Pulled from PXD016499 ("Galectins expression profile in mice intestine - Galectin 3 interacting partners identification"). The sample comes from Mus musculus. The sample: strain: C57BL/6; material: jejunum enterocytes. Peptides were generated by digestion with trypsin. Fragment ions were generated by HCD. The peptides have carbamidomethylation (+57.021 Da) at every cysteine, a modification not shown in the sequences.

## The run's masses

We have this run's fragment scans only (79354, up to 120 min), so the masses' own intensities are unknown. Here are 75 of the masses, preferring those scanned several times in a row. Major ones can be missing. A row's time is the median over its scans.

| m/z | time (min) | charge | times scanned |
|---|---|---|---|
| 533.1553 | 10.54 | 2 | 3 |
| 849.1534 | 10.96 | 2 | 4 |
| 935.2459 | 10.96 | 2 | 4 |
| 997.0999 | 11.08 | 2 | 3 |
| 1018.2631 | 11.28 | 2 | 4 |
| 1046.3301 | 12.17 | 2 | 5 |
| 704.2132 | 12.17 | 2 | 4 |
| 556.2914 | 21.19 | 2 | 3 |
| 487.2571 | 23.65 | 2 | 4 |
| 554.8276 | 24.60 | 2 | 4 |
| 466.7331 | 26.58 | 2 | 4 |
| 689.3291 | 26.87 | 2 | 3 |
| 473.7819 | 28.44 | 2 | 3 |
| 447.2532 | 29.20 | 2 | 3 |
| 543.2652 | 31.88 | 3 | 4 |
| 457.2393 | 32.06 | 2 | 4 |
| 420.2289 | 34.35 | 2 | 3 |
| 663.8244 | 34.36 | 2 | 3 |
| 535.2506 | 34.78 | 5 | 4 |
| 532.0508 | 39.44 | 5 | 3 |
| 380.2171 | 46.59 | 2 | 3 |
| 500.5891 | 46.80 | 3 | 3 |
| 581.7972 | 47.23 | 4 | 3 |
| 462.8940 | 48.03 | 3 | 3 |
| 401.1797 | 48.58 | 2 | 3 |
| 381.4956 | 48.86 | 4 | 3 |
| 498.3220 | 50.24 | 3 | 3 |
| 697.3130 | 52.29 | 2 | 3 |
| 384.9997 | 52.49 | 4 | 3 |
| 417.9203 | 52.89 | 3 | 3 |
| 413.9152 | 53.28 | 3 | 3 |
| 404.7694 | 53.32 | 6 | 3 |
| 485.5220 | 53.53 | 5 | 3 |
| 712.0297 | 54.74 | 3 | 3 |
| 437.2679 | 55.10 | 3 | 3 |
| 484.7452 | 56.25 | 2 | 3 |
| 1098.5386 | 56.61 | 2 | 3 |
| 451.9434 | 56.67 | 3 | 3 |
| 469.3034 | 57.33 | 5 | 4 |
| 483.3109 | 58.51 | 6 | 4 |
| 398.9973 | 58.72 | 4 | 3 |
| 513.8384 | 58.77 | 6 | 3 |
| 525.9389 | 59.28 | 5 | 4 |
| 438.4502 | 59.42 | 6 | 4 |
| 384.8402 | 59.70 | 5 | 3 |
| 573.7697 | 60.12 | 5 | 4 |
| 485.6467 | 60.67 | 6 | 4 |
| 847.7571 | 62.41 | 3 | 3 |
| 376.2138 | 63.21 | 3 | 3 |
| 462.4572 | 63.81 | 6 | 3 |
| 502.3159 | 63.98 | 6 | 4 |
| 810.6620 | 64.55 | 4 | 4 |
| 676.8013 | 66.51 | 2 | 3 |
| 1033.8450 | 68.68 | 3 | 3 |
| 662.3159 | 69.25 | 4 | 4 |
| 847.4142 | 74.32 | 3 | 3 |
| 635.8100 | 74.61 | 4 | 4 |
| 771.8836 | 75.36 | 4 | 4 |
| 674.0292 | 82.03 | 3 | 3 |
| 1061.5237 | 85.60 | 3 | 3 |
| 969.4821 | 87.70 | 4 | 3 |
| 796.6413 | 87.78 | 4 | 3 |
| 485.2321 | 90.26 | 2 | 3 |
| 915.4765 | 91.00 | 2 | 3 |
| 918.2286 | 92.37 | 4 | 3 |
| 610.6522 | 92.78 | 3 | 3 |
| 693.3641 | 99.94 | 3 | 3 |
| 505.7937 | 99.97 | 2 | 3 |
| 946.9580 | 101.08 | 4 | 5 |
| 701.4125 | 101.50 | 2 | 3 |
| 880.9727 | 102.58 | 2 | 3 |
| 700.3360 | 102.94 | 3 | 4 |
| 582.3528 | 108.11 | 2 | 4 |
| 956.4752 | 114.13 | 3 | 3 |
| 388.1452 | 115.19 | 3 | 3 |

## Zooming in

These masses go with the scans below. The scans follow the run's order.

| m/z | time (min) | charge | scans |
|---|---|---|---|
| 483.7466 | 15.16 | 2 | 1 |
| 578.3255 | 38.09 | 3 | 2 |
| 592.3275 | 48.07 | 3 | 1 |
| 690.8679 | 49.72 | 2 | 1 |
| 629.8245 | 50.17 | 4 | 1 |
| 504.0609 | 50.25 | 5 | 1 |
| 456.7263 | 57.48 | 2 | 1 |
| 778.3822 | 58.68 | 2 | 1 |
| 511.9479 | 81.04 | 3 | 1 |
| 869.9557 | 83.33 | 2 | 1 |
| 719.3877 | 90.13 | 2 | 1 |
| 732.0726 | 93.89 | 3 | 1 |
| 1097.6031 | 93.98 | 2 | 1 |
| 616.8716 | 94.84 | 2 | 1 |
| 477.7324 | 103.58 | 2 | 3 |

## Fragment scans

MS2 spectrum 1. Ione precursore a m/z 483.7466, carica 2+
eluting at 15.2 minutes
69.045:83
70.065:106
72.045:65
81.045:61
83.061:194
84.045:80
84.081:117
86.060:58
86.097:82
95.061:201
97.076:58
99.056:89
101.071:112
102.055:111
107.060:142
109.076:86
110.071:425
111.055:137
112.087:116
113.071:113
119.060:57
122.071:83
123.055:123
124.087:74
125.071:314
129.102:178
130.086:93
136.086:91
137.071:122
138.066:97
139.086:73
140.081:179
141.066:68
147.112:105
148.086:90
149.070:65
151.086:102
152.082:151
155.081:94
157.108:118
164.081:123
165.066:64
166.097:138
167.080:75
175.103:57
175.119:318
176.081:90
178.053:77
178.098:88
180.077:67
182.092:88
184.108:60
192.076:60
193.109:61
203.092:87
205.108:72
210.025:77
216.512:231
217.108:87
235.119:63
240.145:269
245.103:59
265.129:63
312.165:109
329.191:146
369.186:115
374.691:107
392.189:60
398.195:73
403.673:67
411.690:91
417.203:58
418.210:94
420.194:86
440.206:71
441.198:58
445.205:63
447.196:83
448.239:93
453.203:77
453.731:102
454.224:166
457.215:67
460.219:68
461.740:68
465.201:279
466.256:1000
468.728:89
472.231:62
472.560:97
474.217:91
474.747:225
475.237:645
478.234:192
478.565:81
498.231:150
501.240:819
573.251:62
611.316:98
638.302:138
Peak assignments: imm(P) = 70.065, imm(H) = 110.071, imm(R-NH3) = 112.087, y1-H2O = 157.108, y1 = 175.119, b2-H2O = 240.145, b3-NH3 = 312.165, b3 = 329.191, b4-NH3 = 369.186, y4-H2O = 448.239, y4 = 466.256, parent-H2O 2+ = 474.747, parent-NH3 2+ = 475.237, b5 = 501.240, b6 = 638.302
Interpretation: RTAGDHPGR
Probability correct: 95%

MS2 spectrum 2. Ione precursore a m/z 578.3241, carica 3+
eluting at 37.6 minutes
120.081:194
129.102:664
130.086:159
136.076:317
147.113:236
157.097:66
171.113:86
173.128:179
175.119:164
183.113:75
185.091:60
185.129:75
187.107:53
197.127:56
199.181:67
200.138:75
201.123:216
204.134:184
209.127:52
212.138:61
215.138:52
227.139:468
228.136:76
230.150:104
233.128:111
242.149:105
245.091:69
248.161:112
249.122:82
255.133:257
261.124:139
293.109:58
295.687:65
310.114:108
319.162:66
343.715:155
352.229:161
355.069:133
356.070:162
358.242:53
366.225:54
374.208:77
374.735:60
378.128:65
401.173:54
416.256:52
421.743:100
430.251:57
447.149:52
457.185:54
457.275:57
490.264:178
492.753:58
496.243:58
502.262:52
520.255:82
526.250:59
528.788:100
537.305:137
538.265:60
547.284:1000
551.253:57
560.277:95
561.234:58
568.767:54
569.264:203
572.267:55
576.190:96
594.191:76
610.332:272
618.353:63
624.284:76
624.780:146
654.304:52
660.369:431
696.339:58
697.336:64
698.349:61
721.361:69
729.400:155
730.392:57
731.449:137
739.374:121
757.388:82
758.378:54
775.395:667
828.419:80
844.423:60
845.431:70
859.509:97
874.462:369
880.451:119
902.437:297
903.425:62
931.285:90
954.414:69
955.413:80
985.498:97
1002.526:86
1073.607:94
Peak assignments: y1-H2O = 129.102, y1-NH3 = 130.086, imm(Y) = 136.076, y1 = 147.113, b3-NH3 2+ = 171.113, b2-H2O = 212.138, int(IGG) = 228.136, b2 = 230.150, y2 = 248.161, b3 = 358.242, b6 2+ = 366.225, int(PYI) = 374.208, b7-NH3 2+ = 421.743, b7 2+ = 430.251, y5 = 490.264, y10-H2O 2+ = 492.753, b9-NH3 2+ = 528.788, b9 2+ = 537.305, y6 = 547.284, b5 = 618.353, y7 = 660.369, b6 = 731.449, y8-H2O = 757.388, y8-NH3 = 758.378, y8 = 775.395, b7 = 859.509, y9 = 874.462, y10-NH3 = 985.498, y10 = 1002.526, b9 = 1073.607
Interpretation: KTKPYIQVDIGGGQTK
Probability correct: 99%

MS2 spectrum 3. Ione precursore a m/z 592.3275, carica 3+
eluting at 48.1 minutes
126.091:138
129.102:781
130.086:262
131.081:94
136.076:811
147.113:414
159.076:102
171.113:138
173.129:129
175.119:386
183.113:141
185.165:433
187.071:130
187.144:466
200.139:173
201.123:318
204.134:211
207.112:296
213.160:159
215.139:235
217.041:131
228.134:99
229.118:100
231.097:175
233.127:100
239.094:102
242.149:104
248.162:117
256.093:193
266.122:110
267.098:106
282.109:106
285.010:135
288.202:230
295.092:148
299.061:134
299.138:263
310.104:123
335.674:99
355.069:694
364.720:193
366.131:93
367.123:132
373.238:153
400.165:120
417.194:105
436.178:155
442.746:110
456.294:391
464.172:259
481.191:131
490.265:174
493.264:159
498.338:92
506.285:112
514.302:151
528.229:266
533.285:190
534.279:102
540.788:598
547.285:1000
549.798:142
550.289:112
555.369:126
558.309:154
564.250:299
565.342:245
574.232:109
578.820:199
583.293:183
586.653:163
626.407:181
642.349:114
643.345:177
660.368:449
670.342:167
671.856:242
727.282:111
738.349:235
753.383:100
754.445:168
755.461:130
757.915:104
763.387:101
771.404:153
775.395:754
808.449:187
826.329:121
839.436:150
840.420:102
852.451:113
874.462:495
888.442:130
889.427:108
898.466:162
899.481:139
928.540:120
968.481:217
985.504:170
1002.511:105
Compared with scan 2, the neutral mass is about 42.01 Da heavier. Recurring here: scan 2's y1, y2, y5, y6, y8, y9 and y10. Shifted by that mass, divided by the ion's charge: that scan's b5 to 660.368, b9 2+ to 558.309.
Peak assignments: y1-H2O = 129.102, y1-NH3 = 130.086, imm(Y) = 136.076, y1 = 147.113, b1 = 171.113, int(IGG) = 228.134, y2 = 248.162, b7-NH3 2+ = 442.746, y5 = 490.265, y6 = 547.285, b9-NH3 2+ = 549.798, b9 2+ = 558.309, parent-NH3 3+ = 586.653, b5-NH3 = 643.345, b5 = 660.368, y8 = 775.395, y9 = 874.462, y10-NH3 = 985.504, y10 = 1002.511
Interpretation: [+42.0106]-KTKPYIQVDIGGGQTK
Probability correct: 85%

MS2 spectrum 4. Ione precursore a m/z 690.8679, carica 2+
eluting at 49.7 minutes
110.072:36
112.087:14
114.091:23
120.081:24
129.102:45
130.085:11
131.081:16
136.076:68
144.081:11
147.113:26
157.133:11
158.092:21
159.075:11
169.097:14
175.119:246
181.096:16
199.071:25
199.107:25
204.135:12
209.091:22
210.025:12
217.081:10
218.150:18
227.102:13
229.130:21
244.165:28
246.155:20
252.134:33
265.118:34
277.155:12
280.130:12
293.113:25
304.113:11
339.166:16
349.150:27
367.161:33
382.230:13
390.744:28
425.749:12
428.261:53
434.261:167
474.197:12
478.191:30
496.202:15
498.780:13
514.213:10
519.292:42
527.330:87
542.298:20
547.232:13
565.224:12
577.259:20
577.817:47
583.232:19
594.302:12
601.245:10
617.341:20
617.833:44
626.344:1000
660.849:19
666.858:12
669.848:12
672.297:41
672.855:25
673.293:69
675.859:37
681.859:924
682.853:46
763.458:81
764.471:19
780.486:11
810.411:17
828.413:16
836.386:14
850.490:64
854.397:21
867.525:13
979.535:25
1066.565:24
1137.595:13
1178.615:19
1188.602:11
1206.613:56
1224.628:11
Peak assignments: imm(R-NH3) = 112.087, int(AS-CO) = 131.081, y1-NH3 = 158.092, int(AS) = 159.075, int(PA) = 169.097, y1 = 175.119, int(SE-H2O) = 199.071, a2 = 199.107, b2-H2O = 209.091, int(SE) = 217.081, b2 = 227.102, y2-NH3 = 229.130, y2 = 246.155, b3-H2O = 280.130, int(SES) = 304.113, b4-H2O = 367.161, y7-NH3 2+ = 382.230, y7 2+ = 390.744, y8-NH3 2+ = 425.749, y8 2+ = 434.261, b5-H2O = 496.202, y9 2+ = 498.780, b5 = 514.213, y5 = 527.330, y10 2+ = 542.298, y11 2+ = 577.817, b6-H2O = 583.232, b6 = 601.245, y12-H2O 2+ = 617.341, y12-NH3 2+ = 617.833, y12 2+ = 626.344, parent-H2O 2+ = 681.859, y7-NH3 = 763.458, y7 = 780.486, b8-H2O = 836.386, y8-NH3 = 850.490, b8 = 854.397, y9-NH3 = 979.535, y10-NH3 = 1066.565, y11-NH3 = 1137.595, a12 = 1178.615, b12-H2O = 1188.602, b12 = 1206.613
Interpretation: EPASESPRPALAR
Probability correct: 99%

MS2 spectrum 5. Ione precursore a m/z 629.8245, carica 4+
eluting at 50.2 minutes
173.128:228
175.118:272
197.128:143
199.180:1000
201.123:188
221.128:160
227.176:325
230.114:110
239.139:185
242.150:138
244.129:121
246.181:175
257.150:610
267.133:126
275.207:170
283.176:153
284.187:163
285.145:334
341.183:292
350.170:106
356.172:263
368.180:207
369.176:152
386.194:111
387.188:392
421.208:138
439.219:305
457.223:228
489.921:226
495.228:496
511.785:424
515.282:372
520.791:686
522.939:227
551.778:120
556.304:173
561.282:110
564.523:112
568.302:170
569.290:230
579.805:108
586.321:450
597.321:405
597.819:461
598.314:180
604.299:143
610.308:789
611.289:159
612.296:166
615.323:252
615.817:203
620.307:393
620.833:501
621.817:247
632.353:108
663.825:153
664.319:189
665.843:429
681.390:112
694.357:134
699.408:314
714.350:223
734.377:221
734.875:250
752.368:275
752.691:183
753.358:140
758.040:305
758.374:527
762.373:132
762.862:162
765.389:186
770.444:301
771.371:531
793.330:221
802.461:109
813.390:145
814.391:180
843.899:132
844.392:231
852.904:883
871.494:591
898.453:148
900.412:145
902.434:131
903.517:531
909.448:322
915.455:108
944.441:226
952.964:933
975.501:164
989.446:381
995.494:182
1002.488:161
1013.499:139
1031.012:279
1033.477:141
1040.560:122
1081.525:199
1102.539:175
Peak assignments: a2 = 199.180, b2 = 227.176, int(GVS) = 244.129, y2 = 275.207, y9 2+ = 551.778, y5-NH3 = 615.323, y10 2+ = 620.307, y5 = 632.353, y11 2+ = 663.825, b7-H2O = 681.390, b7 = 699.408, y12 2+ = 714.350, y13-H2O 2+ = 762.373, y13-NH3 2+ = 762.862, y13 2+ = 771.371, y14-H2O 2+ = 843.899, y14-NH3 2+ = 844.392, y14 2+ = 852.904, y7 = 898.453, y15 2+ = 909.448, y16-NH3 2+ = 944.441, y16 2+ = 952.964, y17 2+ = 1002.488, y18 2+ = 1031.012, y19 2+ = 1081.525, y9 = 1102.539
Interpretation: LLQTGVSLYNTSHGFHEEEVKK
Probability correct: 99%
Probable co-eluting peptide: FAHTNIESLVK (2+, m/z 629.84): y2 = 246.181, b3 = 356.172, y7 = 802.461, b7 = 813.390, y8 = 903.517, b9 = 1013.499

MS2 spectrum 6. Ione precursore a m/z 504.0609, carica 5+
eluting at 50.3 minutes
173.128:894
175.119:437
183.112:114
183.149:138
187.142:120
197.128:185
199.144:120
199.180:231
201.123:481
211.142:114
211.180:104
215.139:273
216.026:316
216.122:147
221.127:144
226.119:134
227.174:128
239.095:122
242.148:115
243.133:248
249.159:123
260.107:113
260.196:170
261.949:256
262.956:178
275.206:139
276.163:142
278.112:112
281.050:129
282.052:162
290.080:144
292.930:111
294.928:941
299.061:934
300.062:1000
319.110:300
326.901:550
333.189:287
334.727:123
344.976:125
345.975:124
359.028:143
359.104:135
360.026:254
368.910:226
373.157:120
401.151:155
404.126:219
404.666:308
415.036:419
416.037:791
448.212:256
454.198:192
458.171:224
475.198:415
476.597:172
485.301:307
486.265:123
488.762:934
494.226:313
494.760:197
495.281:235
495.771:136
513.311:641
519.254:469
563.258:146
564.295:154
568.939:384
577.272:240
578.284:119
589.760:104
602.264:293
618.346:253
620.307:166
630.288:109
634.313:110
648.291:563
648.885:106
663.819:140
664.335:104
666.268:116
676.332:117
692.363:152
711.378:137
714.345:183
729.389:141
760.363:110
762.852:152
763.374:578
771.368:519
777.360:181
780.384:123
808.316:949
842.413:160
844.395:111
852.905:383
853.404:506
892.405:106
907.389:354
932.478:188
Same neutral mass as scan 5, at another charge and at about the same time. Shared peaks include that scan's b2, y2, y10 2+, y11 2+, y12 2+, y13 2+ and y14 2+.
Peak assignments: a2 = 199.180, b2 = 227.174, y2 = 275.206, y4-H2O = 485.301, y14 3+ = 568.939, y10 2+ = 620.307, y11 2+ = 663.819, y12 2+ = 714.345, y13-NH3 2+ = 762.852, y13 2+ = 771.368, y14-NH3 2+ = 844.395, y14 2+ = 852.905, y14 2+ iso1 = 853.404
Interpretation: LLQTGVSLYNTSHGFHEEEVKK
Probability correct: 90%

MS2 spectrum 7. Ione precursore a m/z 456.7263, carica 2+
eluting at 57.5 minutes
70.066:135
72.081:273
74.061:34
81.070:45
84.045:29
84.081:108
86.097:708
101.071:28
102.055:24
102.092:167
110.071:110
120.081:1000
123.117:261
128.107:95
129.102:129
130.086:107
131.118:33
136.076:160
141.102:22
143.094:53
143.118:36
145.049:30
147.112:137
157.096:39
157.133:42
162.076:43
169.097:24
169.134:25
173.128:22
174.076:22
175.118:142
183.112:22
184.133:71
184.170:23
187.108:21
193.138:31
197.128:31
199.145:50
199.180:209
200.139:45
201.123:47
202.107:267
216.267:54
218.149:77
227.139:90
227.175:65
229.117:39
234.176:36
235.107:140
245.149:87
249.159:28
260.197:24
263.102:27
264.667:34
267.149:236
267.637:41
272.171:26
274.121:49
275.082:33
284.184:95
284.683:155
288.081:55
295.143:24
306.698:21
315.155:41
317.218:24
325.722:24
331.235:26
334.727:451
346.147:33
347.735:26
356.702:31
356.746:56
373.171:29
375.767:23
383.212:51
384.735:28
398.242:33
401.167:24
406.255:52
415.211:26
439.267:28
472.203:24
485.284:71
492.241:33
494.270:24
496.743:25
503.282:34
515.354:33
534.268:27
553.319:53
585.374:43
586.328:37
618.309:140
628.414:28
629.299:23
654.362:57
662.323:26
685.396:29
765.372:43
Peak assignments: imm(K-NH3) = 84.081, imm(L/I) = 86.097, imm(F) = 120.081, y1-H2O = 129.102, y1-NH3 = 130.086, y1 = 147.112, y2-H2O = 200.139, y2-NH3 = 201.123, y2 = 218.149, a2 = 267.149, int(DGD) = 288.081, b2 = 295.143, y3 = 331.235, int(DGDL) = 401.167, y5 = 503.282, y6 = 618.309, y7 = 765.372
Interpretation: FFDGDLAK
Probability correct: 99%

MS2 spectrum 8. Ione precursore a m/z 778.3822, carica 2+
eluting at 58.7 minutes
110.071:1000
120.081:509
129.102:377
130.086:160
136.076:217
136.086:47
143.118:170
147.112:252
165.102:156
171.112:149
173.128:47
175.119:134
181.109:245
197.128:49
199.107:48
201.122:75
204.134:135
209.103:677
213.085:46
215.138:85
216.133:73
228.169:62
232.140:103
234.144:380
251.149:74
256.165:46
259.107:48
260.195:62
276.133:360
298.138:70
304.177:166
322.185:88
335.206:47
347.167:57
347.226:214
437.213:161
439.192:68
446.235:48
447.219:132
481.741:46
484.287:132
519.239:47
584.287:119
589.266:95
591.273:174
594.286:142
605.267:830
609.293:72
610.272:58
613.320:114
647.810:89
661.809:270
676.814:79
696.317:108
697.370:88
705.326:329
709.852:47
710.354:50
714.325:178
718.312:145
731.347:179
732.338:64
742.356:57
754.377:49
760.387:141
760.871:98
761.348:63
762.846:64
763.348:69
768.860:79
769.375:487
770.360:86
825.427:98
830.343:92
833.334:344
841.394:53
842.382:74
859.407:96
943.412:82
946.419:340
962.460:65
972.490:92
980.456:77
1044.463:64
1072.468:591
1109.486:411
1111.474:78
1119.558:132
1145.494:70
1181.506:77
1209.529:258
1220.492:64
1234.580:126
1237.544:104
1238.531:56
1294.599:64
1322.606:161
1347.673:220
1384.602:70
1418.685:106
Peak assignments: imm(H) = 110.071, imm(F) = 120.081, y1-H2O = 129.102, y1-NH3 = 130.086, y1 = 147.112, a2 = 181.109, y2 = 204.134, b2 = 209.103, b3-H2O = 304.177, b3 = 322.185, b4 = 437.213, y4 = 447.219, b8 2+ = 481.741, b5 = 584.287, y5 = 594.286, y10-NH3 2+ = 609.293, b11 2+ = 676.814, b12-H2O 2+ = 696.317, b6 = 697.370, b12 2+ = 705.326, y12 2+ = 709.852, y12 2+ iso1 = 710.354, y6-NH3 = 714.325, y6 = 731.347, parent-H2O 2+ = 769.375, b7 = 825.427, y7-H2O = 841.394, y7-NH3 = 842.382, y7 = 859.407, y8 = 972.490, y9 = 1119.558, y10 = 1234.580, y11 = 1347.673, y12 = 1418.685
Interpretation: HALDFIQHFNEGK
Probability correct: 90%

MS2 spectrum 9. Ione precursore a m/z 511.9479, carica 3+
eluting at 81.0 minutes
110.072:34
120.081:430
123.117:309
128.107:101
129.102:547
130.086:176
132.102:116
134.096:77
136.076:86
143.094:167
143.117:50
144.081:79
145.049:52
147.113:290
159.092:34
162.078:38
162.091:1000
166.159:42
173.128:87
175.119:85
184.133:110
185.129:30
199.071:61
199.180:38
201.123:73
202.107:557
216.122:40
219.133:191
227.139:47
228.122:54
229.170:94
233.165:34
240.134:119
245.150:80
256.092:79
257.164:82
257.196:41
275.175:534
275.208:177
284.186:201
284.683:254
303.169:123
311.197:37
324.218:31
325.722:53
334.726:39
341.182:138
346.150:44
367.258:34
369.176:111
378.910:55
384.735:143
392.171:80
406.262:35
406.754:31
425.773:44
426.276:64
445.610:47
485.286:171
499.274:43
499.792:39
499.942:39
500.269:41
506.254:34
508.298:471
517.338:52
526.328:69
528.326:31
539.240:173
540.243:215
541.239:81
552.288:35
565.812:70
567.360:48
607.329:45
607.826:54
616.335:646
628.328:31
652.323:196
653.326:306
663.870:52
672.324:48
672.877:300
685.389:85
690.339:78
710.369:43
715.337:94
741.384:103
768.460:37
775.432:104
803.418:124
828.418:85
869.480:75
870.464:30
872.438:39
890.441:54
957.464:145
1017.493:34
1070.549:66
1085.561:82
Peak assignments: imm(F) = 120.081, y1-H2O = 129.102, y1-NH3 = 130.086, y1 = 147.113, a1 = 162.091, y2-H2O = 257.196, a2 = 275.175, y2 = 275.208, b2 = 303.169, y8 2+ = 508.298, y4 = 517.338, y9 2+ = 565.812, y10-H2O 2+ = 607.329, y10-NH3 2+ = 607.826, y10 2+ = 616.335, y11-H2O 2+ = 663.870, y11 2+ = 672.877, b8 = 1017.493
Interpretation: [+42.0106]-FLTDLRNDIEKK
Probability correct: 85%

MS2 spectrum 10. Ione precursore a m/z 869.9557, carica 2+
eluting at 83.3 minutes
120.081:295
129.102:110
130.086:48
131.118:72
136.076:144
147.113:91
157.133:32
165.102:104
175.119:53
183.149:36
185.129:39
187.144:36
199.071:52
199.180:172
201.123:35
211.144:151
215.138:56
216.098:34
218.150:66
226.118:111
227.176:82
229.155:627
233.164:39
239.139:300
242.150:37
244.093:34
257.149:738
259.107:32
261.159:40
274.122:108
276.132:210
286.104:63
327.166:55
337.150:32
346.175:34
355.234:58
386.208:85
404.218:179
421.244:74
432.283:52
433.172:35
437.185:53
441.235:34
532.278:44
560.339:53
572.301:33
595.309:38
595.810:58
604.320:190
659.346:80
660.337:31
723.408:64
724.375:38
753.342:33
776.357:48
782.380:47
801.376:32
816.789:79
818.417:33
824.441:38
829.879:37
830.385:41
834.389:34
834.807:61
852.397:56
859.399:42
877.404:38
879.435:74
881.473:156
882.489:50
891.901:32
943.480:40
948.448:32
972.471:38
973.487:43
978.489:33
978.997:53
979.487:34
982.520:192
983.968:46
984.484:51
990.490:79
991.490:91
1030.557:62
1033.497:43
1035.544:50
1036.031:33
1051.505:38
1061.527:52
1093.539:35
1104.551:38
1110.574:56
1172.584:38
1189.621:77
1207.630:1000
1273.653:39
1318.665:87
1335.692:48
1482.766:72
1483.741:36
Peak assignments: imm(F) = 120.081, y1-H2O = 129.102, y1-NH3 = 130.086, imm(Y) = 136.076, y1 = 147.113, int(LA-CO) = 157.133, int(LA) = 185.129, int(TL-CO) = 187.144, y2-NH3 = 201.123, int(TL) = 215.138, y2 = 218.150, int(QP) = 226.118, a2 = 229.155, int(LF-CO) = 233.164, b2-H2O = 239.139, b2 = 257.149, int(LF) = 261.159, int(FQ) = 276.132, int(PQT) = 327.166, b3-H2O = 386.208, b3 = 404.218, y4 = 432.283, y8 2+ = 441.235, b4 = 532.278, y5 = 560.339, y11-H2O 2+ = 595.309, y11-NH3 2+ = 595.810, y11 2+ = 604.320, y12-H2O 2+ = 659.346, y6 = 723.408, y8 = 881.473, y9 = 982.520, y10 = 1110.574, y11-H2O = 1189.621, y11 = 1207.630, y12-NH3 = 1318.665, y12 = 1335.692, y13 = 1482.766
Interpretation: [+42.0106]-TLFQPQTGTYQTLAK
Probability correct: 85%

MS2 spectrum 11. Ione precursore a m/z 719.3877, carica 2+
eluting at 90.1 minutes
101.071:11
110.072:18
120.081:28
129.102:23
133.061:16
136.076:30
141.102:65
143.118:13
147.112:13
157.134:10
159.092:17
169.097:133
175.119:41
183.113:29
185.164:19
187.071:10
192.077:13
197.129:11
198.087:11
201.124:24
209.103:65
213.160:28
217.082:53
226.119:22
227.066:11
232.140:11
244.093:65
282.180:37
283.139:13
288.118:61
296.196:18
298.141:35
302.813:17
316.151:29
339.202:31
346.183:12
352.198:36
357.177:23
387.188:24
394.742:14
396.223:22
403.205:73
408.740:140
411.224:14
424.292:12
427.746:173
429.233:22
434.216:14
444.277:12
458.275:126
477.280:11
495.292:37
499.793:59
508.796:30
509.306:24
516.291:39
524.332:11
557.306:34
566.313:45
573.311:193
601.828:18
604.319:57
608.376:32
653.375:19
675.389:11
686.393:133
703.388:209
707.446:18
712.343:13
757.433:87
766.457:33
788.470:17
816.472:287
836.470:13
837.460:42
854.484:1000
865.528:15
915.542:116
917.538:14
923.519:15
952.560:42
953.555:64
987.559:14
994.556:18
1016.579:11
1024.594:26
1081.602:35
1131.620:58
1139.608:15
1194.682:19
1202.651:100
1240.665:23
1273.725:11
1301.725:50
Peak assignments: imm(Q) = 101.071, imm(H) = 110.072, y1 = 175.119, b2-NH3 = 227.066, b2 = 244.093, b3 = 357.177, y4 = 524.332, y5 = 653.375, y6 = 766.457, y7 = 865.528, y8 = 952.560, y9 = 1081.602, y10 = 1194.682
Interpretation: DQLESVLEVLHR
Probability correct: 90%
Probable co-eluting peptide: AHPQGLVLVTDAVPALGLGNGR (3+, m/z 719.07): b2 = 209.103, y2 = 232.140, y3 = 346.183, y4 = 403.205, b4 = 434.216, y5 = 516.291, y6 = 573.311, b6 = 604.319, y7 = 686.393, b7 = 703.388, y8 = 757.433, b8 = 816.472, y9 = 854.484, b9 = 915.542, y10 = 953.555, y11 = 1024.594, b11 = 1131.620, b12 = 1202.651, y13 = 1240.665, b13 = 1301.725

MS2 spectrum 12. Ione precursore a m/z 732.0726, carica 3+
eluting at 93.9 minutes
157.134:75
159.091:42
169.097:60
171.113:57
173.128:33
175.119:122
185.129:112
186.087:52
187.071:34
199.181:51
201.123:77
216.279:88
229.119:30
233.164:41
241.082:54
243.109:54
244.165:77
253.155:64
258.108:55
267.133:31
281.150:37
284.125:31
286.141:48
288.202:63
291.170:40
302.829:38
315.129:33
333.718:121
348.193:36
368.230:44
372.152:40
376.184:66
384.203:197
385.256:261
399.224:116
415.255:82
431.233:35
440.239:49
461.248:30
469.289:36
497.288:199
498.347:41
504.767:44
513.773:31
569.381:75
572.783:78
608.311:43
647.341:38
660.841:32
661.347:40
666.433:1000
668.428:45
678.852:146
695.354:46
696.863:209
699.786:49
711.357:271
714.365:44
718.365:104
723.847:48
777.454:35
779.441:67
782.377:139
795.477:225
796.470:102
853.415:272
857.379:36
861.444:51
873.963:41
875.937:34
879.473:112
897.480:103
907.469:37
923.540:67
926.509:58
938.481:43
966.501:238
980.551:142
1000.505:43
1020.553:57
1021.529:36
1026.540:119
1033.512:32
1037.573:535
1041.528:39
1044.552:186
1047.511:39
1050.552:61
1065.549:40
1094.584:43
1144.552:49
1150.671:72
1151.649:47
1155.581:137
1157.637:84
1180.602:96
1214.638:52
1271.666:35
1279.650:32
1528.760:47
Peak assignments: int(AL-CO) = 157.134, int(PA) = 169.097, int(IG) = 171.113, y1 = 175.119, int(AL) = 185.129, int(GQ) = 186.087, int(GGQ) = 243.109, int(QE) = 258.108, y2 = 288.202, int(GQE) = 315.129, y6 2+ = 333.718, b6 2+ = 348.193, y3-NH3 = 368.230, int(GGQE) = 372.152, b3 = 384.203, y3 = 385.256, b8-H2O 2+ = 440.239, a4 = 469.289, b4 = 497.288, y4 = 498.347, b9-H2O 2+ = 513.773, y5 = 569.381, y6 = 666.433, y7-H2O = 777.454, y7 = 795.477, b8-H2O = 879.473, b8 = 897.480, y8 = 923.540, y9 = 980.551, y10-NH3 = 1020.553, b9-H2O = 1026.540, y10 = 1037.573, b9 = 1044.552, y11 = 1150.671, b10 = 1157.637, b11 = 1214.638, b12 = 1271.666, b14 = 1528.760
Interpretation: VFHLPTTTFIGGQEPALPLR
Probability correct: 99%

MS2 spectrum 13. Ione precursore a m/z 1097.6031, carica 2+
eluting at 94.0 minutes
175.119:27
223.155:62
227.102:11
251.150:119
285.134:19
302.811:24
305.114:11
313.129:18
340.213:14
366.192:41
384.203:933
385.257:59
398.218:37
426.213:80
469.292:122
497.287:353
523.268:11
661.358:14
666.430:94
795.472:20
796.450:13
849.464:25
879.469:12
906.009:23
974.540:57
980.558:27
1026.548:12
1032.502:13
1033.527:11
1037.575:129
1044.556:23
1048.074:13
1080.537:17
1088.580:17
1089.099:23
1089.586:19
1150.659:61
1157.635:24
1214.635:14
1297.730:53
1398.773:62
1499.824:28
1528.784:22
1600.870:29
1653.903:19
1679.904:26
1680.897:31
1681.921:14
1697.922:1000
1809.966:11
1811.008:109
Same neutral mass as scan 12, at another charge and at about the same time. The peaks in common include scan 12's b14, y1, y3, y6, y7, y9, y10 and y11.
Peak assignments: y1 = 175.119, int(HL-CO) = 223.155, int(EP) = 227.102, int(HL) = 251.150, int(FH) = 285.134, b3-H2O = 366.192, b3 = 384.203, y3 = 385.257, int(FHL) = 398.218, a4 = 469.292, b4 = 497.287, int(PTTTFI) = 661.358, y6 = 666.430, y7 = 795.472, y16 2+ = 849.464, b8-H2O = 879.469, y17 2+ = 906.009, y18 2+ = 974.540, y9 = 980.558, b9-H2O = 1026.548, y10 = 1037.575, b9 = 1044.556, y19 2+ = 1048.074, parent-NH3 2+ = 1089.099, y11 = 1150.659, b10 = 1157.635, y12 = 1297.730, y13 = 1398.773, y14 = 1499.824, b14 = 1528.784, y15 = 1600.870, y16-H2O = 1679.904, y16-NH3 = 1680.897, y16 = 1697.922, b17 = 1809.966, y17 = 1811.008
Interpretation: VFHLPTTTFIGGQEPALPLR
Probability correct: 99%

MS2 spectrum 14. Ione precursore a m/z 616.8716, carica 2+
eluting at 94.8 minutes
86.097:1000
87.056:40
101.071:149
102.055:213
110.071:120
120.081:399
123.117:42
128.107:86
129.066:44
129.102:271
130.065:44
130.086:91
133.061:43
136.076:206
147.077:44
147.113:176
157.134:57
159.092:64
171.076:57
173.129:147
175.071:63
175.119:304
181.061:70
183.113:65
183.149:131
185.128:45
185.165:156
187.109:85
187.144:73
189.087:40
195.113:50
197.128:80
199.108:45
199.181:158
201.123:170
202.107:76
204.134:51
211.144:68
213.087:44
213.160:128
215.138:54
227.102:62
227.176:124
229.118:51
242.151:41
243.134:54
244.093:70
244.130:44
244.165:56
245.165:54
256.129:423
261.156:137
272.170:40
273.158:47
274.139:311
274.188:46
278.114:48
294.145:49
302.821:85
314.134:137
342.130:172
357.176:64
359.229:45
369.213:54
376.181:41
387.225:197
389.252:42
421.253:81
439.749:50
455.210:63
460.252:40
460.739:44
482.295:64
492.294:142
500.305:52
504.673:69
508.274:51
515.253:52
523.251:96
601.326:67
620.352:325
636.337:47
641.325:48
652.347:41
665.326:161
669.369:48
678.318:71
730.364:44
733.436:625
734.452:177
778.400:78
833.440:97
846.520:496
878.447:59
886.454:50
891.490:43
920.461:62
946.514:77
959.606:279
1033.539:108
Peak assignments: imm(L/I) = 86.097, imm(Q) = 101.071, imm(F) = 120.081, a2 = 147.077, b2 = 175.071, y1 = 175.119, int(VL-CO) = 185.165, int(SV) = 187.109, int(LL-CO) = 199.181, int(VL) = 213.160, int(LL) = 227.176, int(IQ) = 242.151, b3-H2O = 256.129, b3 = 274.139, y2 = 274.188, a4 = 359.229, b4-H2O = 369.213, b4 = 387.225, y3 = 421.253, b5-H2O = 482.295, y4 = 492.294, b5 = 500.305, y5 = 620.352, y6 = 733.436, y7 = 846.520, y8 = 959.606
Interpretation: SSVLLIQAFVR
Probability correct: 99%

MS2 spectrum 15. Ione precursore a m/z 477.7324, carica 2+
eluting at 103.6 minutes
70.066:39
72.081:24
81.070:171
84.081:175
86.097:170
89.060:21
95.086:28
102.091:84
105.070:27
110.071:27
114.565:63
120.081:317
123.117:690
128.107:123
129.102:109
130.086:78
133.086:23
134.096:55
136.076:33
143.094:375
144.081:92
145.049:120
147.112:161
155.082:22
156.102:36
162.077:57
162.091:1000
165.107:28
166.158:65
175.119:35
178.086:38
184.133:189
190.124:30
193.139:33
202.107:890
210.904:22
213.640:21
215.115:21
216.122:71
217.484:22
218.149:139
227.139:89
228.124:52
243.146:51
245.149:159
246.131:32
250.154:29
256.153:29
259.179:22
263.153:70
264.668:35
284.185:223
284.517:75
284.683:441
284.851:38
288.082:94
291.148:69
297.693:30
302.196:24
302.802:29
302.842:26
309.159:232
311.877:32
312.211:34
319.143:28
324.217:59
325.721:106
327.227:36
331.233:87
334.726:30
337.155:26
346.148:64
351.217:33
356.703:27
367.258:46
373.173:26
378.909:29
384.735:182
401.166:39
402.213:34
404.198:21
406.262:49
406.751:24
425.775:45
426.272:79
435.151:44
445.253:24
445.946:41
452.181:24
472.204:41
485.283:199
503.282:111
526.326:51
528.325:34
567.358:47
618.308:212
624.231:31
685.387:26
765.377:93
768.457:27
Against scan 7, the neutral mass is about 42.01 Da heavier. Shared peaks include scan 7's y1, y2, y3, y5, y6 and y7. Moved by the same mass: that scan's b2 to 337.155.
Peak assignments: imm(K-NH3) = 84.081, imm(L/I) = 86.097, imm(F) = 120.081, y1-H2O = 129.102, y1-NH3 = 130.086, y1 = 147.112, a1 = 162.091, y2 = 218.149, int(DGD) = 288.082, a2 = 309.159, b2-H2O = 319.143, y3 = 331.233, b2 = 337.155, int(DGDL) = 401.166, int(FDGD) = 435.151, b3 = 452.181, y5 = 503.282, y6 = 618.308, b5 = 624.231, y7 = 765.377
Interpretation: [+42.0106]-FFDGDLAK
Probability correct: 75%

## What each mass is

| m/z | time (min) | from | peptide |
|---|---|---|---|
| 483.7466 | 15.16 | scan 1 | RTAGDHPGR |
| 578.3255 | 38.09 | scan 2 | KTKPYIQVDIGGGQTK |
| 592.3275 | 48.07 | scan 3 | [+42.0106]-KTKPYIQVDIGGGQTK |
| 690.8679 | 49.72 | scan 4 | EPASESPRPALAR |
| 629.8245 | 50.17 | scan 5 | LLQTGVSLYNTSHGFHEEEVKK |
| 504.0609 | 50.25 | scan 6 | LLQTGVSLYNTSHGFHEEEVKK |
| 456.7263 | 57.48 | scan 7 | FFDGDLAK |
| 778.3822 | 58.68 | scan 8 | HALDFIQHFNEGK |
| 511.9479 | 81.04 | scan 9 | [+42.0106]-FLTDLRNDIEKK |
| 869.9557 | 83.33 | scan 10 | [+42.0106]-TLFQPQTGTYQTLAK |
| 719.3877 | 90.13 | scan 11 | DQLESVLEVLHR |
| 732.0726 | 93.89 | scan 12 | VFHLPTTTFIGGQEPALPLR |
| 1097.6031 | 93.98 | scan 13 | VFHLPTTTFIGGQEPALPLR |
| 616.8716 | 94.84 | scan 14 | SSVLLIQAFVR |
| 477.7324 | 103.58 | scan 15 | [+42.0106]-FFDGDLAK (uncertain) |